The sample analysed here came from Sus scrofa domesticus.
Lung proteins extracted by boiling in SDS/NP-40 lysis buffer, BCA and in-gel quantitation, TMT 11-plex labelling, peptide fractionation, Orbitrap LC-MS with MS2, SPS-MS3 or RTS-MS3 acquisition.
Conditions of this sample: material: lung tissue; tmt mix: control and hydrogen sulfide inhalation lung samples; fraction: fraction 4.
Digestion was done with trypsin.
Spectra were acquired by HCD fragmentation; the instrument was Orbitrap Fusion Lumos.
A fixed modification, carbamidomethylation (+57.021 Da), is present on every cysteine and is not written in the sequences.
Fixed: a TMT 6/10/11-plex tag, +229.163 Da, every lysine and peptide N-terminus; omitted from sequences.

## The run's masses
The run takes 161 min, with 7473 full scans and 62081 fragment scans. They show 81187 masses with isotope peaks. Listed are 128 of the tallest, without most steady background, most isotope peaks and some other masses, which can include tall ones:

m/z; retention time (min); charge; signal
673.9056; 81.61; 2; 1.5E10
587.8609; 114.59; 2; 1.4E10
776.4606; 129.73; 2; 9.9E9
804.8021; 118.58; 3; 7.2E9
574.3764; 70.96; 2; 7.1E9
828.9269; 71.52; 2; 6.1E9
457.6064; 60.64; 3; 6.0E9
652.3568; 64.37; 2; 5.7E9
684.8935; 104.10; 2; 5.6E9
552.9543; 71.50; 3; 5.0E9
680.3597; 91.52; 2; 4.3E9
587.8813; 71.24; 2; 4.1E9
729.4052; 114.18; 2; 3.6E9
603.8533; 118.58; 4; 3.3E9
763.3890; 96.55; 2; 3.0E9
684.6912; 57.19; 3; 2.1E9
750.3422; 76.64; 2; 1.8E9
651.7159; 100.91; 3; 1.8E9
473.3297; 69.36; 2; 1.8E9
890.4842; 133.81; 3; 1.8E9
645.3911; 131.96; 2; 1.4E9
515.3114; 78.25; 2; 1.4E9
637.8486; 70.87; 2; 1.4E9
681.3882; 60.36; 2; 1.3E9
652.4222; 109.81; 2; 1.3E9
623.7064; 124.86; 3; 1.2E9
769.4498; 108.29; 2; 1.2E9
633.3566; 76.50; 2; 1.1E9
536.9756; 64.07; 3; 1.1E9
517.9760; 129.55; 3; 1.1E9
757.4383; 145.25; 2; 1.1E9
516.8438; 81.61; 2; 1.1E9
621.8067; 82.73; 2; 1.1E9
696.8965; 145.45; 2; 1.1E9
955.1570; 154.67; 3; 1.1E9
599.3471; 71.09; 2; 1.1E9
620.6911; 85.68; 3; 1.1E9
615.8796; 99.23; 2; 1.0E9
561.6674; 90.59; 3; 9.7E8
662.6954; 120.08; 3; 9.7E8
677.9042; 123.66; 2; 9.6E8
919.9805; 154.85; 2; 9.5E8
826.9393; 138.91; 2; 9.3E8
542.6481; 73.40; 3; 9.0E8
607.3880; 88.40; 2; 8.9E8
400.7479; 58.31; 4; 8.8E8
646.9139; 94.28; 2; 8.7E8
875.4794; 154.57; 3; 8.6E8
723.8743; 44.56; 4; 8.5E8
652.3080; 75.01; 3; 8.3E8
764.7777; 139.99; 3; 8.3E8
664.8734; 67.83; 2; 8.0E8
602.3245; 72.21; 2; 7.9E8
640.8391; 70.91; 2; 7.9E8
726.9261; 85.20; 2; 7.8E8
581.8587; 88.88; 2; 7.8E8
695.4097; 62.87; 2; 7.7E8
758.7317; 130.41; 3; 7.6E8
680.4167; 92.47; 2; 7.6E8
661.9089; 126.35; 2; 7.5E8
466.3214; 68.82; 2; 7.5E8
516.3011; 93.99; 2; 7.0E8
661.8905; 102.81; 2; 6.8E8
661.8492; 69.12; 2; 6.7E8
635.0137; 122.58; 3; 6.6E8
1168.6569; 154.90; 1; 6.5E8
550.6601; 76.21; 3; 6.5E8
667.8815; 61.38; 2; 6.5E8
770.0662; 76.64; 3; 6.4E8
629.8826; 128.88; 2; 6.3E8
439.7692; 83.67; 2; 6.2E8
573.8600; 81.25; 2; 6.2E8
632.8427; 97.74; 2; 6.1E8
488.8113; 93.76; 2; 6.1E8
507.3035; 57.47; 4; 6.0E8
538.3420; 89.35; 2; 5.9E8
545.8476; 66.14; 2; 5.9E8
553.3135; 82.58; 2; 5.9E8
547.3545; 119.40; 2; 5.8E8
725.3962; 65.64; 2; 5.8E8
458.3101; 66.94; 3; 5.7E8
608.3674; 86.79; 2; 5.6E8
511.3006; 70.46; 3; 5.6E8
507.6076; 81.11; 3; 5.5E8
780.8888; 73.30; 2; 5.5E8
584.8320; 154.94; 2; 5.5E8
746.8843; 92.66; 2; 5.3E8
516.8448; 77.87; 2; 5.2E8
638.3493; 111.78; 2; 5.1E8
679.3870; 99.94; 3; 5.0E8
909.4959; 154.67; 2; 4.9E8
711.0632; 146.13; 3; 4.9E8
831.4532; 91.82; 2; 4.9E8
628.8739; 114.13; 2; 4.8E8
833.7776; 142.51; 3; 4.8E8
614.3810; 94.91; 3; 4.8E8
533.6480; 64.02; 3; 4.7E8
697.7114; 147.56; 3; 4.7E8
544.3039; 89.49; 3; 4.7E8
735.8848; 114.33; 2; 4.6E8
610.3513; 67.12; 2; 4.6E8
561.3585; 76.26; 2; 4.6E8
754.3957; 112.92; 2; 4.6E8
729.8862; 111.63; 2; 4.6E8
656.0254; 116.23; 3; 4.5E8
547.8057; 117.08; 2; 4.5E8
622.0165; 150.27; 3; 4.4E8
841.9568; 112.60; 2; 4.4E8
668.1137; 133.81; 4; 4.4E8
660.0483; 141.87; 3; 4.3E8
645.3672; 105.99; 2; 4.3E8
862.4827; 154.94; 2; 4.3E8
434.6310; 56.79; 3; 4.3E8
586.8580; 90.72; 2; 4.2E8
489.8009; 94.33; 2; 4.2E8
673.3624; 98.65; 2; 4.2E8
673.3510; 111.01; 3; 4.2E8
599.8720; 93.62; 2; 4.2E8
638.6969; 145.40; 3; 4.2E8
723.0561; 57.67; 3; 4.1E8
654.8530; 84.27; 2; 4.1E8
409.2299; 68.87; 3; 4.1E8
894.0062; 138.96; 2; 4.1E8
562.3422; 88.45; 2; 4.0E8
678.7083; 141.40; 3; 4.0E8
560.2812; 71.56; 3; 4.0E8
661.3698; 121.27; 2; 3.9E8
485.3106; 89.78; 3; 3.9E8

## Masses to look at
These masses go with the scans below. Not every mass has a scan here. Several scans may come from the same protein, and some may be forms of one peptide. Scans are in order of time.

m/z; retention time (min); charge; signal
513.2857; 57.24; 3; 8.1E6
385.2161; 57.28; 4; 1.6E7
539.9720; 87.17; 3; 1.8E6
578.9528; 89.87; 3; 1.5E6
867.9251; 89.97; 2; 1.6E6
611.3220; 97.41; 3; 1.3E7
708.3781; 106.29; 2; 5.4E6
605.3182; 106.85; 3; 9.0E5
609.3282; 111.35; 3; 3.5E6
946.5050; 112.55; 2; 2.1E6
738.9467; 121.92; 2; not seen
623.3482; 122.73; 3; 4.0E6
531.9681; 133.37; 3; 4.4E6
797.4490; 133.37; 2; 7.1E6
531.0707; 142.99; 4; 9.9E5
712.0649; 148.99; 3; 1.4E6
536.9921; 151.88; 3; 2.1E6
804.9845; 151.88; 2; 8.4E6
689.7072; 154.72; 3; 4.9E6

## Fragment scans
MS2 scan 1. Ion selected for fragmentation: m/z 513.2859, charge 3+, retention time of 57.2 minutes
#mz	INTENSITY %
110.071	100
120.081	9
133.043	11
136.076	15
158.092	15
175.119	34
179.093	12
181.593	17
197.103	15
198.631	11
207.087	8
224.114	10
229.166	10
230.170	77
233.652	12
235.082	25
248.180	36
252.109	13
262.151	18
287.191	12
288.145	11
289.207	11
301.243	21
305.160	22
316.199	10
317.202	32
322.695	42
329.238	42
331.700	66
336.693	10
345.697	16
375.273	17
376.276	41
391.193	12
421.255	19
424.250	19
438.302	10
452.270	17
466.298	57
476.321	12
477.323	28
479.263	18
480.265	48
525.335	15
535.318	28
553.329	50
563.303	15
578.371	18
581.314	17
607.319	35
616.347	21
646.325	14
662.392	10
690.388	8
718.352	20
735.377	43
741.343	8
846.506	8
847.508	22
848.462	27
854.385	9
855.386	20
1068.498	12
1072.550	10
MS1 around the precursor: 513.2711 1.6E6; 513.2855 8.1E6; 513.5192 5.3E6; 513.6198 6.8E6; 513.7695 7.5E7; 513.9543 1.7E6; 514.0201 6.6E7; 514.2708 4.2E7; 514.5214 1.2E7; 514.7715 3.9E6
Match: VHSHLQGEVFR 0.99
Source protein: Antigen peptide transporter 1 (TAP1, A0A0B8RT32)
Ion assignments: y1 (175.119), y3 (421.255), y5 (607.319), y6 (735.377), y7 (848.462), y9 (1072.550), b1 (329.238), b2 (466.298), b2^2 (233.652), b3 (553.329), b4 (690.388), b4^2 (345.697), y1-NH3 (158.092), y2-NH3 (305.160), y6-NH3 (718.352), b3-H2O (535.318), b4-H2O^2 (336.693), a1 (301.243), a2 (438.302), a3 (525.335), a4 (662.392), Imm-H (110.071), Imm-F (120.081), intact tag (230.170)
Further peaks fit a co-eluting peptide: SYTCNVNHPATTTK (4+), giving y1 (376.276), y2 (477.323), b2 (480.265), y3 (578.371), b3 (581.314), b4 (741.343), y6 (847.508), b5 (855.386), b7 (1068.498)

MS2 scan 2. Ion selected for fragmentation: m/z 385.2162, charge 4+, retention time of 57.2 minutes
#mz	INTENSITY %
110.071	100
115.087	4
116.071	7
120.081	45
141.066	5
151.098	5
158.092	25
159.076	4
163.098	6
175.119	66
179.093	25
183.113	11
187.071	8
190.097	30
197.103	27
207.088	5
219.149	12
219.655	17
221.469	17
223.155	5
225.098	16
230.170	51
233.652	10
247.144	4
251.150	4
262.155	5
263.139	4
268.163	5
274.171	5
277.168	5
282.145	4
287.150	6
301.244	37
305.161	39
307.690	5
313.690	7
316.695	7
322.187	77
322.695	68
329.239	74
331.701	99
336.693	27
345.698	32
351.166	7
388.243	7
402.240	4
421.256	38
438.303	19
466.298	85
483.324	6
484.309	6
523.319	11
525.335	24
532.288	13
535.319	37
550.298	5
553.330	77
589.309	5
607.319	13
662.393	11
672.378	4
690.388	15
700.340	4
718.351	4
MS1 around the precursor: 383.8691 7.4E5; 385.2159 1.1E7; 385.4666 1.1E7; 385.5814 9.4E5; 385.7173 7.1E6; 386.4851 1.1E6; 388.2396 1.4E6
Same neutral mass as scan 1, in a different charge state and at about the same time. Shared peaks include that scan's b2, b2^2, b3, b4, b4^2, y1, y3 and y5.
Match: VHSHLQGEVFR 0.99
Source protein: Antigen peptide transporter 1 (TAP1, A0A0B8RT32)
Ion assignments: y1 (175.119), y2 (322.187), y3 (421.256), y4 (550.298), y5 (607.319), b1 (329.239), b2 (466.298), b2^2 (233.652), b3 (553.330), b3^2 (277.168), b4 (690.388), b4^2 (345.698), b5^2 (402.240), y1-NH3 (158.092), y2-NH3 (305.161), y4-H2O (532.288), y5-H2O (589.309), y6-NH3 (718.351), b3-H2O (535.319), b3-H2O^2 (268.163), b4-H2O (672.378), b4-H2O^2 (336.693), a1 (301.244), a2 (438.303), a3 (525.335), a4 (662.393), int GE-CO (159.076), int GE (187.071), int HS-CO (197.103), int HS-H2O (207.088), int VF-CO (219.149), int HL-CO (223.155), int HS (225.098), int VF (247.144), int HL (251.150), Imm-H (110.071), Imm-F (120.081), intact tag (230.170)

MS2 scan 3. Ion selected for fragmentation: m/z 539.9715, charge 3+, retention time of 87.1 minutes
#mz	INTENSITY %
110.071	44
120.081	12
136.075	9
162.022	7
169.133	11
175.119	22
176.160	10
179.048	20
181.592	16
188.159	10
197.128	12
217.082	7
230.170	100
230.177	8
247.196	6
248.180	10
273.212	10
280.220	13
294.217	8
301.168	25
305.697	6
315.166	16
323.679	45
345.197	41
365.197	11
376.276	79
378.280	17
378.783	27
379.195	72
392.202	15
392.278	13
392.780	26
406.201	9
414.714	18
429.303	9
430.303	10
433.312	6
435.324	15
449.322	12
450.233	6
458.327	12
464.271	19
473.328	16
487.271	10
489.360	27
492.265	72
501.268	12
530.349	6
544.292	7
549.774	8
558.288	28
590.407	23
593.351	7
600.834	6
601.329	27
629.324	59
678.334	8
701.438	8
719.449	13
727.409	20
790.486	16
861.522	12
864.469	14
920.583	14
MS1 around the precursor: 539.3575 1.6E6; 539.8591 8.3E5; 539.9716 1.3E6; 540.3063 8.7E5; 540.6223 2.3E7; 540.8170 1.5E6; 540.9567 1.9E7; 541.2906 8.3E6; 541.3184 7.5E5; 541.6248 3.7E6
Match: DFHQAAETLK 0.99
Source protein: Intraflagellar transport protein 88 homolog (A0A480YLN0)
Ion assignments: y1 (376.276), y2 (489.360), y3 (590.407), y4 (719.449), y5 (790.486), y6 (861.522), b1 (345.197), b2 (492.265), b3 (629.324), b3^2 (315.166), b4^2 (379.195), b5^2 (414.714), b6^2 (450.233), y4-H2O (701.438), b5-NH3^2 (406.201), a2 (464.271), a3 (601.329), Imm-H (110.071), Imm-F (120.081), intact tag (230.170)

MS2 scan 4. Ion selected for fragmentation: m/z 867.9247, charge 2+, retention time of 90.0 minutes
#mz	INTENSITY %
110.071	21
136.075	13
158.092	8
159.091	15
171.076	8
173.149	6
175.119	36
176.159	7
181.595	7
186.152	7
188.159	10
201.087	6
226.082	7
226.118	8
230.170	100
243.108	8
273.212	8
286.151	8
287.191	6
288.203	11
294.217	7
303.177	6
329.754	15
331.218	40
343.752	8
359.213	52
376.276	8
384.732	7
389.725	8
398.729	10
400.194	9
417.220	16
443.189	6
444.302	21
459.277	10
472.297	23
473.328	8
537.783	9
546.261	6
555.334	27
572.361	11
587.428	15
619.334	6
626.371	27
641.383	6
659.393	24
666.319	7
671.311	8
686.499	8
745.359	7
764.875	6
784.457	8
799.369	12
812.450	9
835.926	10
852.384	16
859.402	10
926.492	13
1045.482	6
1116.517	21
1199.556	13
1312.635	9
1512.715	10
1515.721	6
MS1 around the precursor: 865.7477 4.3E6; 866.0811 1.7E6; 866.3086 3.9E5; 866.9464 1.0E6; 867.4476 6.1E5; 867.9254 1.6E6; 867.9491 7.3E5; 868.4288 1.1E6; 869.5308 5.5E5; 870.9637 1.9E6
Match: ELM(+15.99)AWNQAENQR 0.99
Source protein: Small ribosomal subunit protein mS26 (MRPS26, A0A8D1E475)
Ion assignments: y1 (175.119), y2 (303.177), y3 (417.220), y4 (546.261), y6 (745.359), y7 (859.402), y8 (1045.482), y9 (1116.517), b1 (359.213), b2 (472.297), b3 (619.334), y1-NH3 (158.092), y2-NH3 (286.151), y3-NH3 (400.194), y10-CH4SO (1199.556), y11-CH4SO (1312.635), b3-CH4SO (555.334), b4-CH4SO (626.371), b5-CH4SO (812.450), b6-CH4SO (926.492), a1 (331.218), a2 (444.302), prec-CH4SO^2 (835.926), int NQAE (443.189), Imm-W (159.091), intact tag (230.170)

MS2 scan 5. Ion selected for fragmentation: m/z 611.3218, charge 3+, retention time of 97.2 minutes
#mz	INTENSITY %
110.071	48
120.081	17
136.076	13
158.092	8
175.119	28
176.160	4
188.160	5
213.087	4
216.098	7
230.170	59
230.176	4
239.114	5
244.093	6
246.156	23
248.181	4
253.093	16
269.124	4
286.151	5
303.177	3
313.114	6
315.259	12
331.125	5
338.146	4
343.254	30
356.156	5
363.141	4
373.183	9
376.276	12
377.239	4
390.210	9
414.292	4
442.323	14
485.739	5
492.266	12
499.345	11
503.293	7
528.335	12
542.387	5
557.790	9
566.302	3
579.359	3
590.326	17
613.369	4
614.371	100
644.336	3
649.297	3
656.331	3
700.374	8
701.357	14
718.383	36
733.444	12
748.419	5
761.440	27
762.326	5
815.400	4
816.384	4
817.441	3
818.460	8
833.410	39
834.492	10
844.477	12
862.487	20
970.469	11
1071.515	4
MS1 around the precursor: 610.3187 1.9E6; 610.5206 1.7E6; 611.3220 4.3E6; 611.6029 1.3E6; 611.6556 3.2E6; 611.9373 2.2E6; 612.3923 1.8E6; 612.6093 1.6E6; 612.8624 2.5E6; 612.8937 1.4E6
Match: LVGDFTHDQSISQR 0.99
Source protein: Nucleoporin 205 (NUP205, A0A4X1VNK9)
Ion assignments: y1 (175.119), y2 (303.177), y3 (390.210), y4 (503.293), y5 (590.326), y6 (718.383), y7 (833.410), y8 (970.469), y8^2 (485.739), y9 (1071.515), b1 (343.254), b2 (442.323), b3 (499.345), b4 (614.371), b5 (761.440), b6 (862.487), b8^2 (557.790), y1-NH3 (158.092), y2-NH3 (286.151), y3-NH3 (373.183), y6-H2O (700.374), y6-NH3 (701.357), y7-H2O (815.400), y7-NH3 (816.384), b6-H2O (844.477), b10-H2O^2 (656.331), a1 (315.259), a5 (733.444), a6 (834.492), int QS (216.098), int TH (239.114), int DQ (244.093), int HD (253.093), int DQS-H2O (313.114), int DQS (331.125), Imm-H (110.071), Imm-F (120.081), intact tag (230.170)

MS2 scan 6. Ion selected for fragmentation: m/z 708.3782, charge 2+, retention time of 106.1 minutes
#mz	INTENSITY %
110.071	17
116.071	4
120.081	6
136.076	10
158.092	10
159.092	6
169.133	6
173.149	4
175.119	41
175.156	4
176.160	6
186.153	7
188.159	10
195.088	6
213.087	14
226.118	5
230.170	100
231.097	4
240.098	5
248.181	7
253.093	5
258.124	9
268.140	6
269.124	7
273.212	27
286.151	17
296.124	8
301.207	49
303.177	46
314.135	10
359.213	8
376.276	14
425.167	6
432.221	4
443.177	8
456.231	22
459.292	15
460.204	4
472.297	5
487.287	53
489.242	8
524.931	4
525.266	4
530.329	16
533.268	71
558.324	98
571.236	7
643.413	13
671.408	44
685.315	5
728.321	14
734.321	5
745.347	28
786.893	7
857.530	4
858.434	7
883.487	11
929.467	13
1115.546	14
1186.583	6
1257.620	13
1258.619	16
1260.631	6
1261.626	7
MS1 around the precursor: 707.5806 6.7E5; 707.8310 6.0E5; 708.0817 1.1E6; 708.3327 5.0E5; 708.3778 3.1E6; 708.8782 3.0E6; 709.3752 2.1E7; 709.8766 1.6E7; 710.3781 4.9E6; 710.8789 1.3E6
Match: AWAIPDTEQR 0.99
Source protein: Exocyst complex component 7 (EXOC7, A0A8D0SDG3)
Ion assignments: y1 (175.119), y2 (303.177), y3 (432.221), y4 (533.268), y6 (745.347), y7 (858.434), y8 (929.467), y9 (1115.546), b1 (301.207), b2 (487.287), b3 (558.324), b4 (671.408), b6 (883.487), y1-NH3 (158.092), y2-NH3 (286.151), y6-NH3 (728.321), y8-H2O^2 (456.231), a1 (273.212), a2 (459.292), a3 (530.329), a4 (643.413), int PD (213.087), int TE (231.097), int WA (258.124), int PDT-H2O (296.124), int PDT (314.135), int PDTE (443.177), int PDTEQ (571.236), Imm-W (159.092), intact tag (230.170)

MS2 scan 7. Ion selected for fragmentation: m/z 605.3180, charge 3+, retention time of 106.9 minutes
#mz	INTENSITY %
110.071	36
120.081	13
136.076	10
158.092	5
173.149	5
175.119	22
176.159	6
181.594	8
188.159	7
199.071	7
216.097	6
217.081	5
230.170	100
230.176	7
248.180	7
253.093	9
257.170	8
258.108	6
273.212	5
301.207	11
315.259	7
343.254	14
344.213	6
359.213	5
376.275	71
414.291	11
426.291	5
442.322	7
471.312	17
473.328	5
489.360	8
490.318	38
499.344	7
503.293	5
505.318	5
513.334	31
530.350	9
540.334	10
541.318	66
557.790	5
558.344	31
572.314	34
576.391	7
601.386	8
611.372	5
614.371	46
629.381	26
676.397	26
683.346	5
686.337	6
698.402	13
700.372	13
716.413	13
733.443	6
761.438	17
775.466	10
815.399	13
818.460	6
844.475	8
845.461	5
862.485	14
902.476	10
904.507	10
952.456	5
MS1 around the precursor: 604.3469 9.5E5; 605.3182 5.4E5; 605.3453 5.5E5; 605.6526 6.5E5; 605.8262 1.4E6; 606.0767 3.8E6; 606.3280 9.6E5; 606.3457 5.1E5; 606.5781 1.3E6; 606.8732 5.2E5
Compared with scan 5, the neutral mass is about 18.01 Da lighter. Recurring here: scan 5's b2, b3, b4, b5, b6, b8^2, y1 and y4. Shifted by that mass: scan 5's y5 to 572.314, y6 to 700.372, y7 to 815.399, y8 to 952.456.
Match: LVGDFTHDQS(-18.01)ISQR 0.85 / LVGDFTHDQSIS(-18.01)QR 0.05
The peaks do not settle the modification site.
Source protein: Nucleoporin 205 (NUP205, A0A4X1VNK9)
Ion assignments, taking the likeliest candidate: y1 (175.119), y4 (503.293), y5 (572.314), y6 (700.372), y7 (815.399), y8 (952.456), b1 (343.254), b2 (442.322), b3 (499.344), b4 (614.371), b5 (761.438), b6 (862.485), b8^2 (557.790), y1-NH3 (158.092), y6-NH3 (683.346), b6-H2O (844.475), a1 (315.259), a5 (733.443), Imm-H (110.071), Imm-F (120.081), intact tag (230.170)

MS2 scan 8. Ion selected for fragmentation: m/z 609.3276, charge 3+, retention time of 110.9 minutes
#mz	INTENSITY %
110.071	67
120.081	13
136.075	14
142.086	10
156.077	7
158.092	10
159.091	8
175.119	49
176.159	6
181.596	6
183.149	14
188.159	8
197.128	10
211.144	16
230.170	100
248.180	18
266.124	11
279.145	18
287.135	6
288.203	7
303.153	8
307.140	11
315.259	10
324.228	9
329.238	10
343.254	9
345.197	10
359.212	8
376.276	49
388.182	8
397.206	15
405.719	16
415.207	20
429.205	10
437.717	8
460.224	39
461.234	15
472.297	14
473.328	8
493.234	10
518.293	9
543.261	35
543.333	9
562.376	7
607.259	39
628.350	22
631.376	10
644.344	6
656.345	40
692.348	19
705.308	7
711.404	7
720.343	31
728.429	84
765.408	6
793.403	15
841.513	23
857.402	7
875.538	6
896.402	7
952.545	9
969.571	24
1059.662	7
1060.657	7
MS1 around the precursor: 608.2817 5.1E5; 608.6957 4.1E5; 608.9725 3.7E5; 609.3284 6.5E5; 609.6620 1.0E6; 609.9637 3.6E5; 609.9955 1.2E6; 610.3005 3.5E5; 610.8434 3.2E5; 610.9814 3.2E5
Match: DDM(+15.99)IHQLPLLTER 0.99
Source protein: Nucleoporin 205 (NUP205, A0A4X1VNK9)
Ion assignments: y1 (175.119), y4 (518.293), y5 (631.376), y6 (728.429), y7 (841.513), y8 (969.571), b1 (345.197), b2 (460.224), b3 (607.259), b4 (720.343), b5 (857.402), b5^2 (429.205), b6^2 (493.234), y1-NH3 (158.092), y2-NH3 (287.135), y3-NH3 (388.182), y6-NH3 (711.404), y8-NH3 (952.545), b3-CH4SO (543.261), b4-CH4SO (656.345), b5-CH4SO (793.403), a4 (692.348), int LP-CO (183.149), int LP (211.144), int HQ (266.124), int LPL (324.228), Imm-H (110.071), intact tag (230.170)

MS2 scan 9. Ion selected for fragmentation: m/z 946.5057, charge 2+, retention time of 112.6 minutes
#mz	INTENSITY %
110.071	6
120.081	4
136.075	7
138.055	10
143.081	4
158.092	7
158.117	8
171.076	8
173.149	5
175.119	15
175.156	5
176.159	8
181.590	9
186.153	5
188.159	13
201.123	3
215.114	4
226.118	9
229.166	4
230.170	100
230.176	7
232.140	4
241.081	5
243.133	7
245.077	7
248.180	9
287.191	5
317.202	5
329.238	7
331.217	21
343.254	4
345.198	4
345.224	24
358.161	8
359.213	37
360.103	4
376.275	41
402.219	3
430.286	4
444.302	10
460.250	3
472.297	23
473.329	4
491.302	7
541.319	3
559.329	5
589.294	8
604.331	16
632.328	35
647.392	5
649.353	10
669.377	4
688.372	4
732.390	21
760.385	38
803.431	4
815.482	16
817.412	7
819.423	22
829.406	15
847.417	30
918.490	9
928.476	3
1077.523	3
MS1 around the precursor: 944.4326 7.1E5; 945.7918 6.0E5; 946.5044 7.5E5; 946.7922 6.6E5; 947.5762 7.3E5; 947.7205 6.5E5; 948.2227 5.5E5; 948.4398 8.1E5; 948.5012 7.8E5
Match: ELCQSVMPAGVDK 0.99
Source protein: Nucleoporin 205 (NUP205, A0A4X1VNK9)
Ion assignments: y1 (376.275), y2 (491.302), y4 (647.392), y6 (815.482), b1 (359.213), b2 (472.297), b3 (632.328), b4 (760.385), b5 (847.417), b7 (1077.523), b5-H2O (829.406), b6-H2O (928.476), a1 (331.217), a2 (444.302), a3 (604.331), a4 (732.390), a5 (819.423), int PAG (226.118), intact tag (230.170)

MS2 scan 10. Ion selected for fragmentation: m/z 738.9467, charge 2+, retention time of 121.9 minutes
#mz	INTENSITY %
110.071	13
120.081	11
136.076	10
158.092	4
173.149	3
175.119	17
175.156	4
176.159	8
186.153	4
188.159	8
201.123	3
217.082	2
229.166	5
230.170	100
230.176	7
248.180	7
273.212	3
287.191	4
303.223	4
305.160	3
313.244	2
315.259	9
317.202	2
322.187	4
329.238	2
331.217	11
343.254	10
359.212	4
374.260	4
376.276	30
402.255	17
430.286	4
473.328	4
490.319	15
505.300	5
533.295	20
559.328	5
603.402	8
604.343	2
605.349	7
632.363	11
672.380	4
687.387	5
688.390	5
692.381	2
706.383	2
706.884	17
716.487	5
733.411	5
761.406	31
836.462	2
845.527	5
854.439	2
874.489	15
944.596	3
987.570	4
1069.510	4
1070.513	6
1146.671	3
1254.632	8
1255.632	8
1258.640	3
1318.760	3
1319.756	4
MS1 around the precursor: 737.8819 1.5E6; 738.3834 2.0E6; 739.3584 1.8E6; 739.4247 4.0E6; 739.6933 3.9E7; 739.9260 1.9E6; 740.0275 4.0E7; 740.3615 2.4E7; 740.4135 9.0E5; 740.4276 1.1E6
Match: TAMVELINK 0.99
Source protein: Conserved oligomeric Golgi complex subunit 2 (A0A480LUP9)
Ion assignments: y1 (376.276), y2 (490.319), y3 (603.402), y4 (716.487), y5 (845.527), y6 (944.596), y8 (1146.671), b1 (331.217), b2 (402.255), b3 (533.295), b4 (632.363), b5 (761.406), b6 (874.489), b7 (987.570), a1 (303.223), a2 (374.260), a3 (505.300), a5 (733.411), intact tag (230.170)

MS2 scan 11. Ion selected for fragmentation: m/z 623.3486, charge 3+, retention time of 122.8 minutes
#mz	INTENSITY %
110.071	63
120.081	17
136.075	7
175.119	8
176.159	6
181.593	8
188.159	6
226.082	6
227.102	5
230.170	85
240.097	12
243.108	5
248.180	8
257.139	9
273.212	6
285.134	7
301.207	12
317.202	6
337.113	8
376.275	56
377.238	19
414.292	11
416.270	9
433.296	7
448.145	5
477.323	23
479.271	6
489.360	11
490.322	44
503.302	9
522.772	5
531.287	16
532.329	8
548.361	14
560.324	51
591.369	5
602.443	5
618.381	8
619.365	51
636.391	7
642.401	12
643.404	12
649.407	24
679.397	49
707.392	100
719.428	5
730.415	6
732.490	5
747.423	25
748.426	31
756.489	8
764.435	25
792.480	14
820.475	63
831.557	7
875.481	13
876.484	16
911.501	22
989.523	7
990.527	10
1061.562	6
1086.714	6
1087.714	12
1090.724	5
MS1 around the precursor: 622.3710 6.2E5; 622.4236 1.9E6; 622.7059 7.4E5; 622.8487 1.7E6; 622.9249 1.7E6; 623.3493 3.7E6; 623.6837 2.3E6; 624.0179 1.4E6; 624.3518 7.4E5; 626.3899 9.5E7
Match: SVSGFLHFDTATK 0.99
Source protein: Nucleoporin 205 (NUP205, A0A4X1VNK9)
Ion assignments: y1 (376.275), y2 (477.323), y3 (548.361), y4 (649.407), y5 (764.435), y6 (911.501), b1 (317.202), b2 (416.270), b3 (503.302), b4 (560.324), b5 (707.392), b6 (820.475), b7^2 (479.271), a4 (532.329), a5 (679.397), a6 (792.480), int HF-CO (257.139), int HF (285.134), Imm-H (110.071), Imm-F (120.081), intact tag (230.170)

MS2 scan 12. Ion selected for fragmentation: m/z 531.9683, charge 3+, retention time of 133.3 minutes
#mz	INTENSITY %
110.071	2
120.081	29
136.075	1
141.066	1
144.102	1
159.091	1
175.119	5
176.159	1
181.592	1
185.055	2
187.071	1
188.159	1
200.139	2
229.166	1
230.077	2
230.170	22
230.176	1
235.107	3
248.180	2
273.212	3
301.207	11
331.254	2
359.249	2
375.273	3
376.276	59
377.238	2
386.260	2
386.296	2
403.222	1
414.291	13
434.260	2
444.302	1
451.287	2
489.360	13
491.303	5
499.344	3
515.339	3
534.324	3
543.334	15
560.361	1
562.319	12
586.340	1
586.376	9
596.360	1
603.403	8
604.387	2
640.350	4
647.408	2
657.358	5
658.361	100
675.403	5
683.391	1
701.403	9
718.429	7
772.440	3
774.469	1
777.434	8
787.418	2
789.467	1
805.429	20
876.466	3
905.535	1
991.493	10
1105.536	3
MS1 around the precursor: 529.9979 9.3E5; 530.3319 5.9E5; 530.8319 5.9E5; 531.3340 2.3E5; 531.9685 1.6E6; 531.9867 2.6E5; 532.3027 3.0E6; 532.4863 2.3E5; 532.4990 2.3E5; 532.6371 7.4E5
Match: ALEDFADNIK 0.99
Source protein: Exocyst complex component 7 (EXOC7, A0A8D0SDG3)
Ion assignments: y1 (376.276), y2 (489.360), y3 (603.403), y4 (718.429), y5 (789.467), b1 (301.207), b2 (414.291), b3 (543.334), b4 (658.361), b5 (805.429), b6 (876.466), b7 (991.493), b8 (1105.536), y1-NH3 (359.249), y3-NH3 (586.376), y4-NH3 (701.403), y5-NH3 (772.440), b4-H2O (640.350), b5-H2O (787.418), a1 (273.212), a2 (386.296), a3 (515.339), a5 (777.434), int AD (187.071), int DN (230.077), Imm-F (120.081), intact tag (230.170)

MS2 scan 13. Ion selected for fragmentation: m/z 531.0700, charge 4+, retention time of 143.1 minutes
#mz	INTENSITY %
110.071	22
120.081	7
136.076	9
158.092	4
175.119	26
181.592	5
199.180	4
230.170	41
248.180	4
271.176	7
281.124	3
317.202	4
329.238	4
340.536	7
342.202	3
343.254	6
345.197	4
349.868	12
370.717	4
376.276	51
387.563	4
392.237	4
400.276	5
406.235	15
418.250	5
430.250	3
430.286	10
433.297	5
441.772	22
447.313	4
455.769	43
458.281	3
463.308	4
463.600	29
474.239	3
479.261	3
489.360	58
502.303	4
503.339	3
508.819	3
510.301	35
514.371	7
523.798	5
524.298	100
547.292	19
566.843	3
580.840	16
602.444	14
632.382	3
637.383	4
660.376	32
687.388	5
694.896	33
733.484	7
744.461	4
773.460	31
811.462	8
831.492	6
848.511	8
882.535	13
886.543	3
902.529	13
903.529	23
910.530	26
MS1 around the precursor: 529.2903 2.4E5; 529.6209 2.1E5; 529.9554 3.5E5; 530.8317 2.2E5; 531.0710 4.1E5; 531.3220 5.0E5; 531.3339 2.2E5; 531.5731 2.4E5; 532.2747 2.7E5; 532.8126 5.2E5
Match: RQPEAVHLLDMILK 0.99
Source protein: Nucleoporin 205 (NUP205, A0A4X1VNK9)
Ion assignments: y1 (376.276), y2 (489.360), y3 (602.444), y4 (733.484), y5 (848.511), b4^2 (370.717), b5 (811.462), b5^2 (406.235), b6 (910.530), b6^2 (455.769), b7^2 (524.298), b7^3 (349.868), b8^2 (580.840), b8^3 (387.563), b9^2 (637.383), b10^2 (694.896), b10^3 (463.600), y5-NH3 (831.492), a6 (882.535), int LLD (342.202), int HLLD (479.261), Imm-H (110.071), intact tag (230.170)

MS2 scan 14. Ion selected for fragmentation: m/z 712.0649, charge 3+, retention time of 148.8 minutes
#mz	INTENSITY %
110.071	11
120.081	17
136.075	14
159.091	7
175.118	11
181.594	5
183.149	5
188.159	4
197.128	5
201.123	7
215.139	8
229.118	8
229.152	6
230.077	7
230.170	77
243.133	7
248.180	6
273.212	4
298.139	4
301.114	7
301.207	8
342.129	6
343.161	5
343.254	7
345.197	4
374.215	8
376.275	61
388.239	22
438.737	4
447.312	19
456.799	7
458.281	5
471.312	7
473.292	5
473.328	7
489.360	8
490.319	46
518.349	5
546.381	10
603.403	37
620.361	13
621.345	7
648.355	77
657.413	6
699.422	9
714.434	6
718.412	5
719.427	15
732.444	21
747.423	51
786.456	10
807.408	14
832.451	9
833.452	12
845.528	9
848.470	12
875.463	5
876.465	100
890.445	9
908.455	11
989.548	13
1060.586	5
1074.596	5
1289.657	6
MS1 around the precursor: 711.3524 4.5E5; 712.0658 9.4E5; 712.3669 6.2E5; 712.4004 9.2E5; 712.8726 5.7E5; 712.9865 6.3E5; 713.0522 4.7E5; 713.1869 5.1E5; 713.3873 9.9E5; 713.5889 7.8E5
Match: ASPYVELANDLEINK 0.99
Source protein: Intraflagellar transport protein 88 homolog (A0A480YLN0)
Ion assignments: y1 (376.275), y2 (490.319), y3 (603.403), y4 (732.444), y5 (845.528), y7 (1074.596), b1 (301.207), b2 (388.239), b4 (648.355), b5 (747.423), b6 (876.465), b7 (989.548), b8 (1060.586), b10 (1289.657), y2-NH3 (473.292), y4-H2O (714.434), y9-NH3^2 (621.345), a1 (273.212), a4 (620.361), a5 (719.427), a6 (848.470), int VE-CO (201.123), int EL-CO (215.139), int VE (229.118), int ND (230.077), int EL (243.133), int AND (301.114), int NDL (343.161), Imm-Y (136.075), intact tag (230.170)

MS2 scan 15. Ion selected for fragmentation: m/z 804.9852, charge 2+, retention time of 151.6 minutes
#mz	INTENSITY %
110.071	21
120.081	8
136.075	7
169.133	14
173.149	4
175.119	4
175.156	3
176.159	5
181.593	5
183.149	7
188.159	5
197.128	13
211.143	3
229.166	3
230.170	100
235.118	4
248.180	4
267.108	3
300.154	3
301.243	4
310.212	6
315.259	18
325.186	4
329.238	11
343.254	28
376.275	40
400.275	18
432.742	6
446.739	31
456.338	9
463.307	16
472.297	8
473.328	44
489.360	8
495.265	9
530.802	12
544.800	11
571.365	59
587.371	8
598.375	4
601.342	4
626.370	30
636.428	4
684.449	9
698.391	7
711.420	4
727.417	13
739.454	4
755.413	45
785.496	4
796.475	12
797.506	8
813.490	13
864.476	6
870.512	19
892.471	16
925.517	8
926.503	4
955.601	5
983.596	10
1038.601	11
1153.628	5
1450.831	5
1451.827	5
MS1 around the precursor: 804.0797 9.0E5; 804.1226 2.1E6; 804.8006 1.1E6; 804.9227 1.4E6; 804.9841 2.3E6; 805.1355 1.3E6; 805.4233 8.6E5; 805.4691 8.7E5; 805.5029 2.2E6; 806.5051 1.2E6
Match: LLDIEGLYSK 0.99
Source protein: Nucleoporin 205 (NUP205, A0A4X1VNK9)
Ion assignments: y1 (376.275), y2 (463.307), y3 (626.370), y4 (739.454), y5 (796.475), y6 (925.517), y7 (1038.601), y8 (1153.628), b1 (343.254), b2 (456.338), b3 (571.365), b4 (684.449), b5 (813.490), b6 (870.512), b7 (983.596), a1 (315.259), a5 (785.496), a7 (955.601), int IEG (300.154), Imm-Y (136.075), intact tag (230.170)

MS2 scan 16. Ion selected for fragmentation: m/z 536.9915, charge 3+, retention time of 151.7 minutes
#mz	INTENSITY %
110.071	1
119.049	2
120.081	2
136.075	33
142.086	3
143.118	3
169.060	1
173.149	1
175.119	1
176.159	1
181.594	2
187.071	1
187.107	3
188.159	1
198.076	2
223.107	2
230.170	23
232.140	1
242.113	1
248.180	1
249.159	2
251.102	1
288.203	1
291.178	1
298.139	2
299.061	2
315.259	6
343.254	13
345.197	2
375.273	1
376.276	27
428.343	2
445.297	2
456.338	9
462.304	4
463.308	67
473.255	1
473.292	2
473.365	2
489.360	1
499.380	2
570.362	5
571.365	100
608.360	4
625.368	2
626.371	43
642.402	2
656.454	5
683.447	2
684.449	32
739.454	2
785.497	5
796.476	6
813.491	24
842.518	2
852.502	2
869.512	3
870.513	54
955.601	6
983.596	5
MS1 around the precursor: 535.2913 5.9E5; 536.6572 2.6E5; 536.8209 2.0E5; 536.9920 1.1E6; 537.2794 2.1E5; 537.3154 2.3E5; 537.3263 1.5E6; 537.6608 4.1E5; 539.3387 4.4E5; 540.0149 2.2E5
The same neutral mass as scan 15, at another charge and at about the same time. The peaks in common include that scan's b5, b6, b7, y1, y2, y3, y4 and y5.
Match: LLDIEGLYSK 0.99
Source protein: Nucleoporin 205 (NUP205, A0A4X1VNK9)
Ion assignments: y1 (376.276), y2 (463.308), y3 (626.371), y4 (739.454), y5 (796.476), b1 (343.254), b2 (456.338), b3 (571.365), b4 (684.449), b5 (813.491), b6 (870.513), b7 (983.596), y2-H2O (445.297), y3-H2O (608.360), b6-H2O (852.502), a1 (315.259), a2 (428.343), a4 (656.454), a5 (785.497), a6 (842.518), a7 (955.601), int EG-H2O (169.060), int EG (187.071), int YS-CO (223.107), int YS (251.102), Imm-Y (136.075), intact tag (230.170)

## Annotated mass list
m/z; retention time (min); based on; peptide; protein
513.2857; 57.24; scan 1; VHSHLQGEVFR; TAP1
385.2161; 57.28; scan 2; VHSHLQGEVFR; TAP1
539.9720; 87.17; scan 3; DFHQAAETLK; Intraflagellar transport protein 88 homolog (A0A480YLN0)
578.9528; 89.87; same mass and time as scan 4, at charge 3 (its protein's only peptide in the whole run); ELM(+15.99)AWNQAENQR; MRPS26 (rests on one peptide)
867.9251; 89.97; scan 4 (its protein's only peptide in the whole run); ELM(+15.99)AWNQAENQR; MRPS26 (rests on one peptide)
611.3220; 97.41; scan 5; LVGDFTHDQSISQR; NUP205
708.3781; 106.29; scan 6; AWAIPDTEQR; EXOC7
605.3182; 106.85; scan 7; LVGDFTHDQS(-18.01)ISQR (site uncertain); NUP205
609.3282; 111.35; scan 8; DDM(+15.99)IHQLPLLTER; NUP205
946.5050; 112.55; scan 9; ELCQSVMPAGVDK; NUP205
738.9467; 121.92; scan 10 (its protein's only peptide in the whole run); TAMVELINK; Conserved oligomeric Golgi complex subunit 2 (A0A480LUP9) (rests on one peptide)
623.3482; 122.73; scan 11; SVSGFLHFDTATK; NUP205
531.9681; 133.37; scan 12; ALEDFADNIK; EXOC7
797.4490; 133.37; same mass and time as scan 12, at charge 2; ALEDFADNIK; EXOC7
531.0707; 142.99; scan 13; RQPEAVHLLDMILK; NUP205
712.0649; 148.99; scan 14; ASPYVELANDLEINK; Intraflagellar transport protein 88 homolog (A0A480YLN0)
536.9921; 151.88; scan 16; LLDIEGLYSK; NUP205
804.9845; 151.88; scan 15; LLDIEGLYSK; NUP205
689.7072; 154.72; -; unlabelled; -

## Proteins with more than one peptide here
- Scans 3 and 14: 2 peptides of Intraflagellar transport protein 88 homolog (A0A480YLN0). These scans cover residues 423-437 and 446-455 of its 832 residues.
- Scans 5, 7, 8, 9, 11, 13, 15 and 16: 6 peptides of Nucleoporin 205 (NUP205, A0A4X1VNK9). These scans cover residues 45-58, 306-318, 947-960, 1179-1191, 1867-1879 and 1993-2002 of its 2026 residues.
- Scans 6 and 12: 2 peptides of Exocyst complex component 7 (EXOC7, A0A8D0SDG3). These scans cover residues 485-494 and 698-707 of its 761 residues.